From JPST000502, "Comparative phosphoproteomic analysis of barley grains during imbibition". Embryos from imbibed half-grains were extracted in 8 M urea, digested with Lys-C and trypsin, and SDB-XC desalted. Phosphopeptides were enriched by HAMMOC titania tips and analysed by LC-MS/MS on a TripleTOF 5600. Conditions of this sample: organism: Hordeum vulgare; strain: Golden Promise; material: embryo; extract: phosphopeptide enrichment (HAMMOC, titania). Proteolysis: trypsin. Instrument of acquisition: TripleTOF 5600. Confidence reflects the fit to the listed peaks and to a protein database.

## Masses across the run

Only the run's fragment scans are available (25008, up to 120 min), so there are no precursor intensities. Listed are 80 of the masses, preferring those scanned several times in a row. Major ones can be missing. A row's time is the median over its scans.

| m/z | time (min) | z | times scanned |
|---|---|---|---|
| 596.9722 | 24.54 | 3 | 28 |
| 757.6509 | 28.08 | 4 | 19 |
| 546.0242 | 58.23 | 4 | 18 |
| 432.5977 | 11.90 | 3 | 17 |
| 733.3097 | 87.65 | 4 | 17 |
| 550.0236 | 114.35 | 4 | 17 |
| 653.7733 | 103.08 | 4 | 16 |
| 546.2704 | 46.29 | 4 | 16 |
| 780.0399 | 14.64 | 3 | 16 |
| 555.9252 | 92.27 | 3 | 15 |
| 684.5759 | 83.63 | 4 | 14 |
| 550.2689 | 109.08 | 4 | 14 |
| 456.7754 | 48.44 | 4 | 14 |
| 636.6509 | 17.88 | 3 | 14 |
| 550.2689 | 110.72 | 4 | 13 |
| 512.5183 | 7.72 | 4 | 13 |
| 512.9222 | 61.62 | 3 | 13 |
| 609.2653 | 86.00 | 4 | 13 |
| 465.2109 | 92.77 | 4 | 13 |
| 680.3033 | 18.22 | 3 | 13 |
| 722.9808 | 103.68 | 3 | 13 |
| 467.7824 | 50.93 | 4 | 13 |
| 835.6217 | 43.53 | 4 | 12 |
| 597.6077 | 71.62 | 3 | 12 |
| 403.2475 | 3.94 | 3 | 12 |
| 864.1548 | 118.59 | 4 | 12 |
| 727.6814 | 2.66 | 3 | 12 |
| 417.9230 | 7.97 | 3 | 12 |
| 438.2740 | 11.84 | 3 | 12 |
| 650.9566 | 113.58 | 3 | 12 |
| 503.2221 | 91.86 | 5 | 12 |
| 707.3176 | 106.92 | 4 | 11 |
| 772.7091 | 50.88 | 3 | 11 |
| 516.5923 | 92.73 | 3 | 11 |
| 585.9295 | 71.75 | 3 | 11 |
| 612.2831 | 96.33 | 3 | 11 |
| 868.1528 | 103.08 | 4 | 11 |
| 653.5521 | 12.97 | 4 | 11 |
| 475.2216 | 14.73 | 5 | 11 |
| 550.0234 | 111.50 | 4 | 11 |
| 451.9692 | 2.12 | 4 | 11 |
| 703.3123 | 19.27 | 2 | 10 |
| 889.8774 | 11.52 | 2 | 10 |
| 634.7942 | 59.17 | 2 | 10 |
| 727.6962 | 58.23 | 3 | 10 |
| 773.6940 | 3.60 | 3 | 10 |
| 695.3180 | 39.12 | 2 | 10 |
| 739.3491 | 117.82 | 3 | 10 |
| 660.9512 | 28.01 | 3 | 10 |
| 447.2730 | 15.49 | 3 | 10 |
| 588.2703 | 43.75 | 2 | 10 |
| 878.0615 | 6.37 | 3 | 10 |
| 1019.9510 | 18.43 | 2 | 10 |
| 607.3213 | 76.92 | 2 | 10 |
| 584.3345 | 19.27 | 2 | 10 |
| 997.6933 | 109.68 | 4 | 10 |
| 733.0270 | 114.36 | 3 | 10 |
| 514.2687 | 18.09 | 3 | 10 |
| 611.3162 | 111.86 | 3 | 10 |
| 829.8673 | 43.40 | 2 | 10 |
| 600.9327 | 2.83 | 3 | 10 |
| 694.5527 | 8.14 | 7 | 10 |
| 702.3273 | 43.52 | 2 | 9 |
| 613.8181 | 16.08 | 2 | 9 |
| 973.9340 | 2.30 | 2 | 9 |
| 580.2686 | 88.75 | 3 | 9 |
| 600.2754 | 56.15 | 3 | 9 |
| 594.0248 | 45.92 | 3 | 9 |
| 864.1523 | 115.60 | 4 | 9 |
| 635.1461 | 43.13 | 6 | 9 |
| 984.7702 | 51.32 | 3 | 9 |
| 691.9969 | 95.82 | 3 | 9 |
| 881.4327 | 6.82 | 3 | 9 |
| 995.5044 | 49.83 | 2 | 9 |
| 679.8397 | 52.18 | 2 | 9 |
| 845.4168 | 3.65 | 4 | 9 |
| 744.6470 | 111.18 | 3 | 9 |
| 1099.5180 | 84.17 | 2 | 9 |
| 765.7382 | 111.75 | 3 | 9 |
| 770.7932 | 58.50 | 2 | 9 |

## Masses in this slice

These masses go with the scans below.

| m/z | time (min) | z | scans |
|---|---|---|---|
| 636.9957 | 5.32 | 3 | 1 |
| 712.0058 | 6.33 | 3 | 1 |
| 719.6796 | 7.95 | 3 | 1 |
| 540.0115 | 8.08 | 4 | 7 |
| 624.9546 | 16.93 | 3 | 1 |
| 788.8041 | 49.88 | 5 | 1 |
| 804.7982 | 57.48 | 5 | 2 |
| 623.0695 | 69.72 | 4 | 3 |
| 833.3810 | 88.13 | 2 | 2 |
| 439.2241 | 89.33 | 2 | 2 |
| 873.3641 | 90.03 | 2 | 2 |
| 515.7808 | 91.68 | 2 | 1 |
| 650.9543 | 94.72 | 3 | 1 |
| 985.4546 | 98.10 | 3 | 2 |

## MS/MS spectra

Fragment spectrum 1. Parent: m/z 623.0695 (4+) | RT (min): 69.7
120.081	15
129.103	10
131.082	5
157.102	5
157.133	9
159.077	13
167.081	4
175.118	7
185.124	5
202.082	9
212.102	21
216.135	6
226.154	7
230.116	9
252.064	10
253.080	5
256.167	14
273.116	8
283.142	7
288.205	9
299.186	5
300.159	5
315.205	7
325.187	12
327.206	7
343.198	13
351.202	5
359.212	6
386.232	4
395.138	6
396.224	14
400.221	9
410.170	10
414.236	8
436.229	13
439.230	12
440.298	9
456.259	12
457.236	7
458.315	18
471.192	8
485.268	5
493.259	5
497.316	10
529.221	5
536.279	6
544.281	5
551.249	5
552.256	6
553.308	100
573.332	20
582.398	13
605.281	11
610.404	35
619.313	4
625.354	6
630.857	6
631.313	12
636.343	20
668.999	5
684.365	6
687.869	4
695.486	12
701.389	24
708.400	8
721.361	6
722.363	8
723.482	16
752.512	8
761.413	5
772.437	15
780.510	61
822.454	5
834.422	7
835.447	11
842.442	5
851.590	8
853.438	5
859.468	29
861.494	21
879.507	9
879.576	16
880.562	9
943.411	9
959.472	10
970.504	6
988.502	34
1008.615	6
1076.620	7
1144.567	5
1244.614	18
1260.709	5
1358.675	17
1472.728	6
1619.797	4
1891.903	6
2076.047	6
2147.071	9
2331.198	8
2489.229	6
What each peak is:
m/z 175.118: y1 +R
m/z 456.259: y4 +PPS
m/z 553.308: y5 +P
m/z 959.472: y8 +PKT[Phospho]
m/z 544.281: y9++ +K
m/z 631.313: y11++ +SS
m/z 1358.675: y12 +P
m/z 1472.728: y13 +N
m/z 1619.797: y14 +F
m/z 1891.903: y17 +SNA
m/z 668.999: y18+++ +L
m/z 2076.047: y19 +A
m/z 2147.071: y20 +A
m/z 2331.198: y22 +AL
m/z 159.077: b2 +AS
m/z 230.116: b3 +A
m/z 343.198: b4 +L
m/z 414.236: b5 +A
m/z 485.268: b6 +A
m/z 439.230: y4-NH3
m/z 536.279: y5-NH3
m/z 636.343: y6-H3PO4
m/z 861.494: y8-H3PO4
m/z 1076.620: y10-H3PO4
m/z 1244.614: y11-NH3
m/z 1260.709: y12-H3PO4
m/z 630.857: y12-H3PO4++
m/z 687.869: y13-H3PO4++
m/z 761.413: y14-H3PO4++
m/z 212.102: b3-H2O
m/z 325.187: b4-H2O
m/z 396.224: b5-H2O
m/z 853.438: b10-NH3
m/z 131.082: a2
m/z 315.205: a4
m/z 256.167: int. ALA
m/z 327.206: int. ALAA
m/z 400.221: int. PSSK
m/z 120.081: imm. F
Rank 1: ASALAALSNAFNPSSKPKT[Phospho]PPPSR
Certainty: 0.95

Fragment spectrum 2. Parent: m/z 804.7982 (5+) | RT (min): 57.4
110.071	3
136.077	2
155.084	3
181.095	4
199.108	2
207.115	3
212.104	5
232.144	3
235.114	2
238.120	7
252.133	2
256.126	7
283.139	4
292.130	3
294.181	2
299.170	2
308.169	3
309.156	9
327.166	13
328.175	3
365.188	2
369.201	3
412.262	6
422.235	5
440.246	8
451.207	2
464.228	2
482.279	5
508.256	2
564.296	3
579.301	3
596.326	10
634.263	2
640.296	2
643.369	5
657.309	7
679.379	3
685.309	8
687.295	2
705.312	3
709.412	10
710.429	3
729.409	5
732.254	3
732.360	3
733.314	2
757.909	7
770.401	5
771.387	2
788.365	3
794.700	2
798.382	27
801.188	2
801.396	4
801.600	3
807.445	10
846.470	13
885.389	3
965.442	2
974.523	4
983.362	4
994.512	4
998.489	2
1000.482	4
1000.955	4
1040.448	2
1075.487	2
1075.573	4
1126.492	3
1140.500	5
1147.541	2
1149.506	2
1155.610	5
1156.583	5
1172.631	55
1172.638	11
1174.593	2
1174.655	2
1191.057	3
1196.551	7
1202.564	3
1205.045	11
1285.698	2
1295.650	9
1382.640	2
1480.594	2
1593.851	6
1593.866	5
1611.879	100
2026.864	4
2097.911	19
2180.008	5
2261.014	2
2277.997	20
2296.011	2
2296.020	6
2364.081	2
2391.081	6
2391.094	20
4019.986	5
What each peak is:
m/z 232.144: y2 +GR
m/z 369.201: y3 +H
m/z 482.279: y4 +L
m/z 596.326: y5 +N
m/z 709.412: y6 +L
m/z 846.470: y7 +H
m/z 974.523: y8 +Q
m/z 1075.573: y9 +T
m/z 1172.631: y10 +P
m/z 1285.698: y11 +L
m/z 643.369: y11++
m/z 729.409: y13++ +TA
m/z 757.909: y14++ +G
m/z 1611.879: y15 +P
m/z 292.130: b3 +AYG
m/z 685.309: b7
m/z 798.382: b8 +L
m/z 994.512: b10 +PV
m/z 1196.551: b12 +SD
m/z 1295.650: b13 +V
m/z 2026.864: b20
m/z 2097.911: b21 +A
m/z 2296.011: b23 +PT
m/z 1205.045: b24++ +I
m/z 579.301: y5-NH3
m/z 1155.610: y10-NH3
m/z 1593.866: y15-H2O
m/z 1000.482: b21-H3PO4++
m/z 1040.448: b21-H2O++
m/z 2277.997: b23-H2O
m/z 2391.081: b24-H2O
m/z 207.115: a2
m/z 657.309: a7
m/z 770.401: a8
m/z 801.188: parent-H2O^5
m/z 801.396: parent-NH3^5
m/z 199.108: int. PT
m/z 309.156: int. PTQ-H2O
m/z 327.166: int. PTQ
m/z 464.228: int. PTQH
m/z 110.071: imm. H
m/z 136.077: imm. Y
m/z 801.600: parent-NH3^5 isotope
Rank 1: AYGAQGHLPVSDVPHGS[Phospho]GTDAPTIPGTALPTQHLNLHGR
Certainty: 0.60
Not ruled out: AYGAQGHLPVSDVPHGSGT[Phospho]DAPTIPGTALPTQHLNLHGR - 0.30; AYGAQGHLPVS[Phospho]DVPHGSGTDAPTIPGTALPTQHLNLHGR - 0.05
The peaks do not settle the modification site.

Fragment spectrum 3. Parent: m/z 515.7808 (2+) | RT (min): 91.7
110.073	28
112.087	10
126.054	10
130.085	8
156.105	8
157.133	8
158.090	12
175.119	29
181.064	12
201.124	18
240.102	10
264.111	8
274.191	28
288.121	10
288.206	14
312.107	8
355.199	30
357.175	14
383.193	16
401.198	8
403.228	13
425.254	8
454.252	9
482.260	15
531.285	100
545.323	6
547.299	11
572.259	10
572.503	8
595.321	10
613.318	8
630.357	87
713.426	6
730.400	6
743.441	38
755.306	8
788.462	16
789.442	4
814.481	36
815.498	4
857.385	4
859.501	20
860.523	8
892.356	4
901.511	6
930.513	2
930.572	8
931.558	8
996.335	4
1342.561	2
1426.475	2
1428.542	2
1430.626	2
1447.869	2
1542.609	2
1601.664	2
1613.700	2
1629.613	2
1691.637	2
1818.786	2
What each peak is:
m/z 175.119: y1 +R
m/z 274.191: y2 +V
m/z 403.228: y3 +E
m/z 531.285: y4 +Q
m/z 630.357: y5 +V
m/z 743.441: y6 +L
m/z 814.481: y7 +A
m/z 901.511: y8 +S
m/z 288.121: b3 +ESA
m/z 401.198: b4 +L
m/z 158.090: y1-NH3
m/z 383.193: b4-H2O
m/z 482.260: b5-H2O
m/z 357.175: int. VQE
m/z 112.087: imm. R-NH3
Rank 1: ESALVQEVR
Certainty: 0.99

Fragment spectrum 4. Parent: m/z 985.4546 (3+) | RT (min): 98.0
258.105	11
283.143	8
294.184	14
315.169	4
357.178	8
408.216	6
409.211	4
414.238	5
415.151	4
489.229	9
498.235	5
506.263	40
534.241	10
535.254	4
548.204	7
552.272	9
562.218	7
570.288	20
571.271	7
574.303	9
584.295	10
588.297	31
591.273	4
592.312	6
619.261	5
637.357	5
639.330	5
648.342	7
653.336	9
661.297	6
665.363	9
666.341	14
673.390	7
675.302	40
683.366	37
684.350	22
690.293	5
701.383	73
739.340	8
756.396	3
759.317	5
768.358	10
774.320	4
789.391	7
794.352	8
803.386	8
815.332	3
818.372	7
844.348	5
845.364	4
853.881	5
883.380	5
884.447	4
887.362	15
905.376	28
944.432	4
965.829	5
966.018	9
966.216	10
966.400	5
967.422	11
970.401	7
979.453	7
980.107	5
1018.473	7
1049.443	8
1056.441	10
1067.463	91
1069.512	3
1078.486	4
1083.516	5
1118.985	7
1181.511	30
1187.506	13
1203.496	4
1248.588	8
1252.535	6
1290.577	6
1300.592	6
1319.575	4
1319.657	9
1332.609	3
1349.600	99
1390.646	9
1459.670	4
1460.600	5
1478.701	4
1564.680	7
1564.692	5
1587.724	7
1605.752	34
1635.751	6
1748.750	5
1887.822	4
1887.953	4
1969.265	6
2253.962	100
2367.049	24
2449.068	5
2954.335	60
What each peak is:
m/z 294.184: y2 +FK
m/z 409.211: y3 +D
m/z 506.263: y4 +P
m/z 653.336: y5 +F
m/z 768.358: y6 +D
m/z 883.380: y7 +D
m/z 970.401: y8 +S
m/z 1067.463: y9 +P
m/z 534.241: y9++
m/z 1181.511: y10 +N
m/z 1252.535: y11 +A
m/z 1349.600: y12 +P
m/z 675.302: y12++
m/z 739.340: y13++ +Q
m/z 1564.692: y14 +S
m/z 1635.751: y15 +A
m/z 818.372: y15++
m/z 853.881: y16++ +A
m/z 2253.962: y21
m/z 2367.049: y22 +L
m/z 1290.577: y24++ +NV
m/z 489.229: b5
m/z 588.297: b6 +V
m/z 701.383: b7 +L
m/z 1248.588: b12
m/z 1390.646: b14 +AA
m/z 1605.752: b16 +SQ
m/z 2449.068: b24
m/z 1049.443: y9-H2O
m/z 845.364: y16-NH3++
m/z 1078.486: y21-H3PO4++
m/z 1118.985: y21-NH3++
m/z 258.105: b3-H2O
m/z 357.178: b4-H2O
m/z 570.288: b6-H2O
m/z 571.271: b6-NH3
m/z 683.366: b7-H2O
m/z 684.350: b7-NH3
m/z 1459.670: b15-H2O
m/z 1587.724: b16-H2O
m/z 673.390: a7
m/z 979.453: parent-H2O+++
m/z 2954.335: parent
m/z 315.169: int. TVN
m/z 414.238: int. TVNV
m/z 562.218: int. PSDDF
Rank 1: SSTVNVLPSS[Phospho]PVAASQPANPSDDFPDFK
Certainty: 0.90
Not ruled out: SSTVNVLPS[Phospho]SPVAASQPANPSDDFPDFK - 0.10
The peaks do not settle the modification site.

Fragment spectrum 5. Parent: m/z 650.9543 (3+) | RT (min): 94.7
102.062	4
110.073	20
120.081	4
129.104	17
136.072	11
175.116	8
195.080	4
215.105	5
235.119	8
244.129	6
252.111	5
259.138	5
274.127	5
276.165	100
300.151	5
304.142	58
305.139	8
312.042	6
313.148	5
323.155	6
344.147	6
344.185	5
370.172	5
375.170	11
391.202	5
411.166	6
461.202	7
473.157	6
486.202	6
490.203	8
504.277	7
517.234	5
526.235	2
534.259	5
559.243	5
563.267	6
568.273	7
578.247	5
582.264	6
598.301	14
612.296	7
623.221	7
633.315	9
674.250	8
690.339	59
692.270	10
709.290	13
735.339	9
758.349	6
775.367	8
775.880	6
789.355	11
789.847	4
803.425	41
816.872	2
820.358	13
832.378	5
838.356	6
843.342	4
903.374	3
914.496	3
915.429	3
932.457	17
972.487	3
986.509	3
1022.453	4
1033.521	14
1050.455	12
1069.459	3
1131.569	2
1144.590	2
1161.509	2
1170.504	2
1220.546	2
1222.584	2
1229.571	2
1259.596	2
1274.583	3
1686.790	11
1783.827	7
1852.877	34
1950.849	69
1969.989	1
What each peak is:
m/z 175.116: y1 +R
m/z 276.165: y2 +T
m/z 504.277: y4 +ID
m/z 633.315: y5 +E
m/z 690.339: y6 +G
m/z 803.425: y7 +I
m/z 932.457: y8 +E
m/z 1033.521: y9 +T
m/z 775.367: y14++
m/z 1686.790: y15 +H
m/z 1783.827: y16 +P
m/z 473.157: b4
m/z 838.356: b15++
m/z 259.138: y2-NH3
m/z 244.129: y4-NH3++
m/z 915.429: y8-NH3
m/z 1144.590: y10-NH3
m/z 1259.596: y11-NH3
m/z 304.142: b3-H3PO4
m/z 490.203: b5-H3PO4
m/z 692.270: b7-H3PO4
m/z 820.358: b8-H3PO4
m/z 461.202: b9-H3PO4++
m/z 1050.455: b10-H3PO4
m/z 582.264: b11-H3PO4++
m/z 1220.546: b12-H3PO4
m/z 789.355: b15-H3PO4++
m/z 1950.849: parent
m/z 235.119: int. PH
m/z 110.073: imm. H
Rank 1: S[Phospho]PHADSDKTEIGEIDTR
Certainty: 0.99

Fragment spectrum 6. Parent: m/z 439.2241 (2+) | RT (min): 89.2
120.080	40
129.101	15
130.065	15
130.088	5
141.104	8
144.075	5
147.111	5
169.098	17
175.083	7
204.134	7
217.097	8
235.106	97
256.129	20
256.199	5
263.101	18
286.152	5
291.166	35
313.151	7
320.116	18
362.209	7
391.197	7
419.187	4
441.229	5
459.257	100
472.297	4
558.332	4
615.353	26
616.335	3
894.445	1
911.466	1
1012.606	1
What each peak is:
m/z 147.111: y1 +K
m/z 204.134: y2 +G
m/z 291.166: y3 +S
m/z 362.209: y4 +A
m/z 459.257: y5 +P
m/z 558.332: y6 +V
m/z 615.353: y7 +G
m/z 263.101: b2 +DF
m/z 419.187: b4 +GV
m/z 129.101: y1-H2O
m/z 130.088: y1-NH3
m/z 235.106: a2
m/z 391.197: a4
m/z 141.104: int. PA-CO
m/z 169.098: int. PA
m/z 256.129: int. PAS
m/z 313.151: int. PASG
m/z 120.080: imm. F
Rank 1: DFGVPASGK
Certainty: 0.99

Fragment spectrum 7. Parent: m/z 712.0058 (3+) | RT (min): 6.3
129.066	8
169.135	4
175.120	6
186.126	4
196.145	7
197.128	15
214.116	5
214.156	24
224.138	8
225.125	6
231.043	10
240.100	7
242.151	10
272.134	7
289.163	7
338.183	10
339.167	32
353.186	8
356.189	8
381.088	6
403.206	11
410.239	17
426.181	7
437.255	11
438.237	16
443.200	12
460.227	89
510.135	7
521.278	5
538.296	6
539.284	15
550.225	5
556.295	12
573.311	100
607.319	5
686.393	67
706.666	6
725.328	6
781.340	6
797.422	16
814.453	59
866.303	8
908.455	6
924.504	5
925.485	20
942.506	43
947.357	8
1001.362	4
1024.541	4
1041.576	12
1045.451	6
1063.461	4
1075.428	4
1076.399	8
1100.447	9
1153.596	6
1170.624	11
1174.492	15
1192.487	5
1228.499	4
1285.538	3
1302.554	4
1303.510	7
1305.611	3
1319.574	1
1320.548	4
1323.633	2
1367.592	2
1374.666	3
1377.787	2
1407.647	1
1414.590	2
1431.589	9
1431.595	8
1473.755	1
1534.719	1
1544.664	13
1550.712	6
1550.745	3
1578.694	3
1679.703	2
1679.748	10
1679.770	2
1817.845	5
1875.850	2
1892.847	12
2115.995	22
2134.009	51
What each peak is:
m/z 175.120: y1 +R
m/z 289.163: y2 +N
m/z 403.206: y3 +N
m/z 460.227: y4 +G
m/z 573.311: y5 +L
m/z 686.393: y6 +L
m/z 814.453: y7 +Q
m/z 942.506: y8 +Q
m/z 1041.576: y9 +V
m/z 1170.624: y10 +E
m/z 1578.694: y11 +C[Glutathione]
m/z 1679.748: y12 +T
m/z 1892.847: y14 +NV
m/z 242.151: b2 +QI
m/z 356.189: b3 +N
m/z 1192.487: b8
m/z 1320.548: b9 +Q
m/z 272.134: y2-NH3
m/z 443.200: y4-NH3
m/z 797.422: y7-NH3
m/z 925.485: y8-NH3
m/z 1024.541: y9-NH3
m/z 1153.596: y10-NH3
m/z 781.340: y11-NH3++
m/z 1875.850: y14-NH3
m/z 224.138: b2-H2O
m/z 225.125: b2-NH3
m/z 338.183: b3-H2O
m/z 339.167: b3-NH3
m/z 437.255: b4-H2O
m/z 438.237: b4-NH3
m/z 538.296: b5-H2O
m/z 539.284: b5-NH3
m/z 947.357: b6-NH3
m/z 1075.428: b7-H2O
m/z 1076.399: b7-NH3
m/z 1174.492: b8-H2O
m/z 1302.554: b9-H2O
m/z 1303.510: b9-NH3
m/z 1431.589: b10-NH3
m/z 1544.664: b11-NH3
m/z 214.156: a2
m/z 2134.009: parent
m/z 510.135: int. TC[Glutathione]
Rank 1: QINVTC[Glutathione]EVQQLLGNNR
Certainty: 0.90

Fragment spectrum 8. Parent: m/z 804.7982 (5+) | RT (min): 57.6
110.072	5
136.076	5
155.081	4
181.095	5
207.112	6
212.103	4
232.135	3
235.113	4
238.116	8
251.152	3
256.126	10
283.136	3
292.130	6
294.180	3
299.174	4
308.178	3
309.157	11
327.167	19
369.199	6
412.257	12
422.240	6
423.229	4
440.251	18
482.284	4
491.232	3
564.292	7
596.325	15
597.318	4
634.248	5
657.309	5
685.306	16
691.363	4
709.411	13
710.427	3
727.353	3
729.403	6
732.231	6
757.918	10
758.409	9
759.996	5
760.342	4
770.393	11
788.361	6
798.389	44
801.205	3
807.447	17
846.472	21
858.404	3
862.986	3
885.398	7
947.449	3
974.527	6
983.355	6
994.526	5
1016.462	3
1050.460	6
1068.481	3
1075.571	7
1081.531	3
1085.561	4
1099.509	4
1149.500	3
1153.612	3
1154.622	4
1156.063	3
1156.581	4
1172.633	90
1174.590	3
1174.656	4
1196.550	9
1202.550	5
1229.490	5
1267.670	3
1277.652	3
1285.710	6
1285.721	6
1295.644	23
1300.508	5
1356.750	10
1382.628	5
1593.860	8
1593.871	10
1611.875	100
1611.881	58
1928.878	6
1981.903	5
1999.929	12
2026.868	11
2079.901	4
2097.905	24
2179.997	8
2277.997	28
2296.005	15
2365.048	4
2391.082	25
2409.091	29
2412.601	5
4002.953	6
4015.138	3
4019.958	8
What each peak is:
m/z 369.199: y3 +HGR
m/z 482.284: y4 +L
m/z 596.325: y5 +N
m/z 709.411: y6 +L
m/z 846.472: y7 +H
m/z 974.527: y8 +Q
m/z 1075.571: y9 +T
m/z 1172.633: y10 +P
m/z 1285.710: y11 +L
m/z 1356.750: y12 +A
m/z 729.403: y13++ +T
m/z 757.918: y14++ +G
m/z 1611.875: y15 +P
m/z 862.986: y16++ +I
m/z 292.130: b3 +AYG
m/z 491.232: b5 +AQ
m/z 685.306: b7 +GH
m/z 798.389: b8 +L
m/z 994.526: b10 +PV
m/z 1081.531: b11 +S
m/z 1295.644: b13 +DV
m/z 2026.868: b20
m/z 2097.905: b21 +A
m/z 2296.005: b23 +PT
m/z 2409.091: b24 +I
m/z 1154.622: y10-H2O
m/z 1593.860: y15-H2O
m/z 1928.878: b20-H3PO4
m/z 1999.929: b21-H3PO4
m/z 2079.901: b21-H2O
m/z 2277.997: b23-H2O
m/z 1099.509: b23-H3PO4++
m/z 2391.082: b24-H2O
m/z 1156.063: b24-H3PO4++
m/z 207.112: a2
m/z 657.309: a7
m/z 770.393: a8
m/z 801.205: parent-H2O^5
m/z 4019.958: parent
m/z 155.081: int. PG
m/z 251.152: int. HL
m/z 309.157: int. PTQ-H2O
m/z 327.167: int. PTQ
m/z 440.251: int. LPTQ
m/z 110.072: imm. H
m/z 136.076: imm. Y
Rank 1: AYGAQGHLPVSDVPHGS[Phospho]GTDAPTIPGTALPTQHLNLHGR
Certainty: 0.65
Not ruled out: AYGAQGHLPVSDVPHGSGT[Phospho]DAPTIPGTALPTQHLNLHGR - 0.30
The peaks do not settle the modification site.

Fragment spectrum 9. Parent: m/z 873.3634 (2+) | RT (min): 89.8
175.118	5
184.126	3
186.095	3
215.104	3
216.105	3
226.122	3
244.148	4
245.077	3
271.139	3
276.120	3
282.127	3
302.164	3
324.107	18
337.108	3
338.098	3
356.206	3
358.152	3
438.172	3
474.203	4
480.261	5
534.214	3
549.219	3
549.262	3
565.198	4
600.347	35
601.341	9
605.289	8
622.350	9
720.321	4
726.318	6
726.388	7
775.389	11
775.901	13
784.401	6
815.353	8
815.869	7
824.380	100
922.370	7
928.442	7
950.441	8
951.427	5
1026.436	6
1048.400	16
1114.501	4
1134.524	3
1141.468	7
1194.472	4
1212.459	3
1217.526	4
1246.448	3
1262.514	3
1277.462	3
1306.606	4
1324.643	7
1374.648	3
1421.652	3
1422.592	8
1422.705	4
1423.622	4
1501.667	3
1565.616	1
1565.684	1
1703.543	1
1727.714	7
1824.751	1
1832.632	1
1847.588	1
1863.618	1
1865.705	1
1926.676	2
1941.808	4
What each peak is:
m/z 175.118: y1 +R
m/z 600.347: y5
m/z 824.380: y7 +GS[Phospho]
m/z 1026.436: y9 +SD
m/z 1141.468: y10 +D
m/z 324.107: b2 +RS[Phospho]
m/z 605.289: b5 +PLA
m/z 720.321: b6 +D
m/z 922.370: b8 +SD
m/z 726.388: y7-H3PO4
m/z 928.442: y9-H3PO4
m/z 1114.501: y11-H3PO4
m/z 1194.472: y11-H2O
m/z 1324.643: y13-H3PO4
m/z 1048.400: b10-H3PO4
m/z 565.198: b10-NH3++
Rank 1: RS[Phospho]PLADSDGS[Phospho]PSLQR
Certainty: 0.95

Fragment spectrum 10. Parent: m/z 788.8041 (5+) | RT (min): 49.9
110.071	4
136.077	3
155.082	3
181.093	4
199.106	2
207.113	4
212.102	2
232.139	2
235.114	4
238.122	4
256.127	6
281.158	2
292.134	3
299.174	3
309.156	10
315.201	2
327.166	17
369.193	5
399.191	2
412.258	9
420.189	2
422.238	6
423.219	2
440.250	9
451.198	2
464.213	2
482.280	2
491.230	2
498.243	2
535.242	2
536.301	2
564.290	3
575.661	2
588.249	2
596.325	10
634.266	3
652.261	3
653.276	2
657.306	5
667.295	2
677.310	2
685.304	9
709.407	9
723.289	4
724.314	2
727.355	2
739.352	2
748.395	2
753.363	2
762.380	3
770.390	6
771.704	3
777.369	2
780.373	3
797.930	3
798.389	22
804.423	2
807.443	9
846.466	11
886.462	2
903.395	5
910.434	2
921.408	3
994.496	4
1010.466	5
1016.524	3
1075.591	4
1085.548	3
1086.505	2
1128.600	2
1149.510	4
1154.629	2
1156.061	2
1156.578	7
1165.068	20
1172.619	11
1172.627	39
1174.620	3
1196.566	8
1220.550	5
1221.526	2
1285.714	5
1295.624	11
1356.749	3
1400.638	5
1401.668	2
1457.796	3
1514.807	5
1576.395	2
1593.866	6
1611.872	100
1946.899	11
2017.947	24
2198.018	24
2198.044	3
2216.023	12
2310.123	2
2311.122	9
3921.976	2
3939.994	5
What each peak is:
m/z 232.139: y2 +GR
m/z 369.193: y3 +H
m/z 482.280: y4 +L
m/z 596.325: y5 +N
m/z 709.407: y6 +L
m/z 846.466: y7 +H
m/z 1075.591: y9 +TQ
m/z 1172.627: y10 +P
m/z 1285.714: y11 +L
m/z 1356.749: y12 +A
m/z 1457.796: y13 +T
m/z 1514.807: y14 +G
m/z 1611.872: y15 +P
m/z 575.661: y16+++ +I
m/z 804.423: y24+++
m/z 292.134: b3 +AYG
m/z 491.230: b5 +AQ
m/z 685.304: b7 +GH
m/z 798.389: b8 +L
m/z 994.496: b10 +PV
m/z 1196.566: b12 +SD
m/z 1295.624: b13 +V
m/z 1946.899: b20
m/z 2017.947: b21 +A
m/z 2216.023: b23 +PT
m/z 739.352: b23+++
m/z 1165.068: b24++ +I
m/z 1154.629: y10-H2O
m/z 1593.866: y15-H2O
m/z 797.930: y15-NH3++
m/z 667.295: b7-H2O
m/z 780.373: b8-H2O
m/z 2198.018: b23-H2O
m/z 2311.122: b24-H2O
m/z 1156.061: b24-H2O++
m/z 207.113: a2
m/z 657.306: a7
m/z 770.390: a8
m/z 3939.994: parent
m/z 155.082: int. PG
m/z 199.106: int. PT
m/z 256.127: int. PGT
m/z 309.156: int. PTQ-H2O
m/z 327.166: int. PTQ
m/z 420.189: int. YGAQ
m/z 440.250: int. LPTQ
m/z 110.071: imm. H
m/z 136.077: imm. Y
Rank 1: AYGAQGHLPVSDVPHGSGTDAPTIPGTALPTQHLNLHGR
Certainty: 0.98

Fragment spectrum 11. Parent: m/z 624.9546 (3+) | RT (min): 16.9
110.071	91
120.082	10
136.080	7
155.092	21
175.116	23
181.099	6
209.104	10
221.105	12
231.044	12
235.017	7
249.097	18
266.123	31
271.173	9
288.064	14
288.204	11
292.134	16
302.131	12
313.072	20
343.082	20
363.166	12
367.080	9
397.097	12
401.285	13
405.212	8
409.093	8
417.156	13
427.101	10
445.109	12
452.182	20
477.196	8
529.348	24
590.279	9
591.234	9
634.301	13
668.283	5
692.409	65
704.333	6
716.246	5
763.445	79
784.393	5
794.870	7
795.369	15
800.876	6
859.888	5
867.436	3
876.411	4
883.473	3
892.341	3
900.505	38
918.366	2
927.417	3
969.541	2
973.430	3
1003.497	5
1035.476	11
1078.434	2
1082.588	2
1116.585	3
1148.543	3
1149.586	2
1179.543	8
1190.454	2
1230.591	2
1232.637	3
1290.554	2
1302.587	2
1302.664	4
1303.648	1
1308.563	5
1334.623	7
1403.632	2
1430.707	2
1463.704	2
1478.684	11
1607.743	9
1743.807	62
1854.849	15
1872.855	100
What each peak is:
m/z 175.116: y1 +R
m/z 288.204: y2 +L
m/z 401.285: y3 +I
m/z 529.348: y4 +Q
m/z 692.409: y5 +Y
m/z 763.445: y6 +A
m/z 900.505: y7 +H
m/z 1308.563: y8 +C[Glutathione]
m/z 1607.743: y11 +ADI
m/z 266.123: b2 +HQ
m/z 452.182: b4 +AD
m/z 591.234: b8++
m/z 271.173: y2-NH3
m/z 883.473: y7-NH3
m/z 795.369: y11-H2O++
m/z 859.888: y12-NH3++
m/z 249.097: b2-NH3
m/z 1872.855: parent
m/z 209.104: int. HA
m/z 363.166: int. AYQ
m/z 405.212: int. YQI
m/z 110.071: imm. H
Rank 1: HQADIC[Glutathione]HAYQILR
Certainty: 0.45
Not ruled out: HQADIC[Glutathione]HAYQLLR - 0.45
These differ only by I and L, which have the same mass.

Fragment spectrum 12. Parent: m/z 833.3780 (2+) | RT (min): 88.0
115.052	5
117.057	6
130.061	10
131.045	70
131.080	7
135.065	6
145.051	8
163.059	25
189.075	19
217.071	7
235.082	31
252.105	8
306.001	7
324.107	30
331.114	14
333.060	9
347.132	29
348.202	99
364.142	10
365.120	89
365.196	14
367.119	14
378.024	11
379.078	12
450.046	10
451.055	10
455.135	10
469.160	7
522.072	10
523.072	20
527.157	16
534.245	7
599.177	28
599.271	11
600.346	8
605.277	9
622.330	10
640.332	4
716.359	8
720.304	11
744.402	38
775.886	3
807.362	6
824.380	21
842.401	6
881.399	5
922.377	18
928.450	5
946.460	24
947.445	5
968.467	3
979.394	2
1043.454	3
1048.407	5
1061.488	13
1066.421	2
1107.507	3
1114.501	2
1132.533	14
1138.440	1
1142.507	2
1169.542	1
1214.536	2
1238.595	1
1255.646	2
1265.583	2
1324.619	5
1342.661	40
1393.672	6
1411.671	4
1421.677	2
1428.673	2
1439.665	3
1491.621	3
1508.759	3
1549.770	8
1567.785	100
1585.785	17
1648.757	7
Against scan 9, the neutral mass is about 79.97 Da lighter. The peaks in common include scan 9's b2, b5, b6, b8 and y5. Shifted by that mass: scan 9's y7 to 744.402, y9 to 946.460, y10 to 1061.488.
What each peak is:
m/z 600.346: y5
m/z 744.402: y7 +GS
m/z 946.460: y9 +SD
m/z 1061.488: y10 +D
m/z 1132.533: y11 +A
m/z 1342.661: y13 +PL
m/z 324.107: b2 +RS[Phospho]
m/z 534.245: b4 +PL
m/z 605.277: b5 +A
m/z 720.304: b6 +D
m/z 922.377: b8 +SD
m/z 979.394: b9 +G
m/z 1066.421: b10 +S
m/z 842.401: y8-NH3
m/z 928.450: y9-H2O
m/z 1114.501: y11-H2O
m/z 1411.671: y14-H3PO4
m/z 622.330: b6-H3PO4
m/z 1048.407: b10-H2O
m/z 1393.672: b14-H3PO4
m/z 824.380: parent-H2O++
m/z 599.271: int. PLADSD
Rank 1: RS[Phospho]PLADSDGSPSLQR
Certainty: 0.90

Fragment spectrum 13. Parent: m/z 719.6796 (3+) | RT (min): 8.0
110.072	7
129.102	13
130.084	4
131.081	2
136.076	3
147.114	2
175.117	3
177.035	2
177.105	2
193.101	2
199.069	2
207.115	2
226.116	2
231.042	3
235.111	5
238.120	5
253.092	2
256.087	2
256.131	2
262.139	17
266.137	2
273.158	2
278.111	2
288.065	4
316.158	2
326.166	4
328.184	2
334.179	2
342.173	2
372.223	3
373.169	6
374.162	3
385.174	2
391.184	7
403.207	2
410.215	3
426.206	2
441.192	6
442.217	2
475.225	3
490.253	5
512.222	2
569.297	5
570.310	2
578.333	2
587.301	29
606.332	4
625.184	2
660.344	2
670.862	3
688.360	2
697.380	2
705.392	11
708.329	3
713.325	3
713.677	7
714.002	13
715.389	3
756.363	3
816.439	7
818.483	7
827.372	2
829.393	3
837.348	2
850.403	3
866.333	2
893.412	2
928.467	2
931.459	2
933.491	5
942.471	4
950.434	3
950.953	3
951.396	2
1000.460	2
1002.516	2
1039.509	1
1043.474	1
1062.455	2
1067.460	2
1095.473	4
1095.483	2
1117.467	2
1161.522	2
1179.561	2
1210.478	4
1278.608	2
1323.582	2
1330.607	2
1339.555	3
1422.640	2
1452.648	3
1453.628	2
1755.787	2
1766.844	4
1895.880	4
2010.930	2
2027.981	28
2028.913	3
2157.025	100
What each peak is:
m/z 147.114: y1 +K
m/z 262.139: y2 +D
m/z 391.184: y3 +E
m/z 490.253: y4 +V
m/z 587.301: y5 +P
m/z 715.389: y6 +K
m/z 816.439: y7 +T
m/z 1339.555: y9 +DC[Glutathione]
m/z 1452.648: y10 +I
m/z 893.412: y13++ +SFV
m/z 2028.913: y16 +GSV
m/z 273.158: b3 +KGS
m/z 372.223: b4 +V
m/z 606.332: b6 +SF
m/z 705.392: b7 +V
m/z 818.483: b8 +I
m/z 933.491: b9 +D
m/z 1766.844: b14
m/z 1895.880: b15 +E
m/z 2010.930: b16 +D
m/z 129.102: y1-H2O
m/z 130.084: y1-NH3
m/z 373.169: y3-H2O
m/z 374.162: y3-NH3
m/z 569.297: y5-H2O
m/z 697.380: y6-H2O
m/z 256.131: b3-NH3
m/z 688.360: b7-NH3
m/z 1323.582: b10-H2O
m/z 578.333: a6
m/z 713.677: parent-H2O+++
m/z 714.002: parent-NH3+++
m/z 2157.025: parent
m/z 334.179: int. VSF
Rank 1: KGSVSFVIDC[Glutathione]TKPVEDK
Certainty: 0.90

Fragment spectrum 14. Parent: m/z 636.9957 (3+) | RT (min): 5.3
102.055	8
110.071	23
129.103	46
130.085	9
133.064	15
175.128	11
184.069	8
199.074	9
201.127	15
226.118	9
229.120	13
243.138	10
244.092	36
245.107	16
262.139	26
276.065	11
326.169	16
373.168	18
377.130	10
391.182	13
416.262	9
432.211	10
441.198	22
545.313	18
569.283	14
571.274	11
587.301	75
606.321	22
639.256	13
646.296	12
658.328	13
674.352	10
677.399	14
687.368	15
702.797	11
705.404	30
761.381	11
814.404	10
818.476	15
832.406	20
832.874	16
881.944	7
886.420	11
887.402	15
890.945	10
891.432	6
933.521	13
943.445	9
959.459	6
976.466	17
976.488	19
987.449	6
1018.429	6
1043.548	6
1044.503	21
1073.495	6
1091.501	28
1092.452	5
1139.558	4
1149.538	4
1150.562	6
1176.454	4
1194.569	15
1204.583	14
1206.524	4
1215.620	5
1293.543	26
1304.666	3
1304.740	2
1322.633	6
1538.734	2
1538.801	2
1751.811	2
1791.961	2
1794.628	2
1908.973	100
Relative to scan 13, the neutral mass is about 248.05 Da lighter. Shared peaks include that scan's b6, b7, b8, y2, y3 and y5. Shifted by that mass: that scan's y9 to 1091.501, y10 to 1204.583.
What each peak is:
m/z 262.139: y2 +DK
m/z 391.182: y3 +E
m/z 587.301: y5 +PV
m/z 976.466: y8 +C[Carbamidomethyl]TK
m/z 1091.501: y9 +D
m/z 1204.583: y10 +I
m/z 890.945: y16++
m/z 606.321: b6
m/z 705.404: b7 +V
m/z 818.476: b8 +I
m/z 933.521: b9 +D
m/z 1194.569: b11 +C[Carbamidomethyl]T
m/z 881.944: b16++
m/z 129.103: y1-H2O
m/z 130.085: y1-NH3
m/z 373.168: y3-H2O
m/z 569.283: y5-H2O
m/z 959.459: y8-NH3
m/z 1073.495: y9-H2O
m/z 1304.666: b12-H2O
m/z 677.399: a7
m/z 1908.973: parent
m/z 326.169: int. PVE
m/z 441.198: int. PVED
m/z 102.055: imm. E
Rank 1: KGSVSFVIDC[Carbamidomethyl]TKPVEDK
Certainty: 0.99

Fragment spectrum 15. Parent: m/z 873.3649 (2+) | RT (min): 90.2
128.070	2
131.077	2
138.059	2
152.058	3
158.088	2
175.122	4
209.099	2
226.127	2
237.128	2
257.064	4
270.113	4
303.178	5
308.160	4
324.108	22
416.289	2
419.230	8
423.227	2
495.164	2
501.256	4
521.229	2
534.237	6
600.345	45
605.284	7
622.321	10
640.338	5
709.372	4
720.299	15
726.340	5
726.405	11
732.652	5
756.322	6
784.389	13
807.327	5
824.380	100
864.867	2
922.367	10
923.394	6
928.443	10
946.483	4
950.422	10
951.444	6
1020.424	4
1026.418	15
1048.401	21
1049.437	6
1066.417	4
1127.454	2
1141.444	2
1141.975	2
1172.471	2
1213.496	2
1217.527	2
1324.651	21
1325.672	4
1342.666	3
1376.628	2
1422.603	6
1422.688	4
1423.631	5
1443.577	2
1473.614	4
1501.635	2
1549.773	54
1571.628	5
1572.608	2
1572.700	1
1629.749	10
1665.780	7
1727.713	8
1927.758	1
The same precursor as scan 9 and at about the same time. Recurring here: scan 9's b2, b5, b8, y1, y5, y7, y9 and y10.
What each peak is:
m/z 175.122: y1 +R
m/z 303.178: y2 +Q
m/z 600.345: y5 +PSL
m/z 824.380: y7 +GS[Phospho]
m/z 1026.418: y9 +SD
m/z 1141.444: y10 +D
m/z 1422.603: y13 +PLA
m/z 324.108: b2 +RS[Phospho]
m/z 534.237: b4 +PL
m/z 605.284: b5 +A
m/z 720.299: b6 +D
m/z 807.327: b7 +S
m/z 922.367: b8 +D
m/z 1443.577: b13
m/z 1571.628: b14 +Q
m/z 928.443: y9-H3PO4
m/z 1324.651: y13-H3PO4
m/z 1572.608: y14-NH3
m/z 226.127: b2-H3PO4
m/z 622.321: b6-H3PO4
m/z 709.372: b7-H3PO4
m/z 1048.401: b10-H3PO4
m/z 1473.614: b14-H3PO4
m/z 864.867: parent-NH3++
Rank 1: RS[Phospho]PLADSDGS[Phospho]PSLQR
Certainty: 0.98

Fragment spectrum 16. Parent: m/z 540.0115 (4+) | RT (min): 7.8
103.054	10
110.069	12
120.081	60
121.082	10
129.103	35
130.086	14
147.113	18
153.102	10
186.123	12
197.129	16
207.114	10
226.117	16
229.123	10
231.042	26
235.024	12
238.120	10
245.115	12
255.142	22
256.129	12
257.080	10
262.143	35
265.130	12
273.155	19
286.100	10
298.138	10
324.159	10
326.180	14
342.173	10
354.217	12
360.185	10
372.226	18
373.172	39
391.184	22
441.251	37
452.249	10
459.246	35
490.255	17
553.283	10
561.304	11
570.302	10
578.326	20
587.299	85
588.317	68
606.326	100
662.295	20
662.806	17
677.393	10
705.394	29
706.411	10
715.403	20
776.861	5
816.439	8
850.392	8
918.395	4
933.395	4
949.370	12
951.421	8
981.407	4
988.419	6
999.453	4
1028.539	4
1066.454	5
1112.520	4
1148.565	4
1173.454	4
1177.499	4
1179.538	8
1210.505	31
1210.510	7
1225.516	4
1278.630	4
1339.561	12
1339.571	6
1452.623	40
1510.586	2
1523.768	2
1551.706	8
Same neutral mass as scan 13, in a different charge state and at about the same time. Recurring here: scan 13's y2, y3, y4, y5, y6, y7, y9 and y10.
What each peak is:
m/z 147.113: y1 +K
m/z 262.143: y2 +D
m/z 391.184: y3 +E
m/z 490.255: y4 +V
m/z 587.299: y5 +P
m/z 715.403: y6 +K
m/z 816.439: y7 +T
m/z 1339.561: y9 +DC[Glutathione]
m/z 1452.623: y10 +I
m/z 1551.706: y11 +V
m/z 186.123: b2 +KG
m/z 273.155: b3 +S
m/z 372.226: b4 +V
m/z 606.326: b6 +SF
m/z 705.394: b7 +V
m/z 129.103: y1-H2O
m/z 130.086: y1-NH3
m/z 245.115: y2-NH3
m/z 373.172: y3-H2O
m/z 255.142: b3-H2O
m/z 256.129: b3-NH3
m/z 354.217: b4-H2O
m/z 441.251: b5-H2O
m/z 588.317: b6-H2O
m/z 662.295: b10-H2O++
m/z 776.861: b12-H2O++
m/z 197.129: int. PV
m/z 120.081: imm. F
m/z 121.082: imm. F isotope
Rank 1: KGSVSFVIDC[Glutathione]TKPVEDK
Certainty: 0.85

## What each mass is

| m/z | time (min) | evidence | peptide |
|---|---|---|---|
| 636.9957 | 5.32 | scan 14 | KGSVSFVIDC[Carbamidomethyl]TKPVEDK |
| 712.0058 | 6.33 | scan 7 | QINVTC[Glutathione]EVQQLLGNNR |
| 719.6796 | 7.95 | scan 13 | KGSVSFVIDC[Glutathione]TKPVEDK |
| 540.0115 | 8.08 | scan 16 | KGSVSFVIDC[Glutathione]TKPVEDK |
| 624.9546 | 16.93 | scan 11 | HQADIC[Glutathione]HAYQILR (I or L uncertain) |
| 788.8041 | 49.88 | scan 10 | AYGAQGHLPVSDVPHGSGTDAPTIPGTALPTQHLNLHGR |
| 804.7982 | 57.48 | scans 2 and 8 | AYGAQGHLPVSDVPHGS[Phospho]GTDAPTIPGTALPTQHLNLHGR (site uncertain) |
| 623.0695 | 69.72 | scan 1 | ASALAALSNAFNPSSKPKT[Phospho]PPPSR |
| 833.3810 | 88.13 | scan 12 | RS[Phospho]PLADSDGSPSLQR |
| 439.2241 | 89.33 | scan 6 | DFGVPASGK |
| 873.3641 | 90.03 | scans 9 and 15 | RS[Phospho]PLADSDGS[Phospho]PSLQR |
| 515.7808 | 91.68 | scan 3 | ESALVQEVR |
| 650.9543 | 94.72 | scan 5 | S[Phospho]PHADSDKTEIGEIDTR |
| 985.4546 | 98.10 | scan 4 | SSTVNVLPSS[Phospho]PVAASQPANPSDDFPDFK (site uncertain) |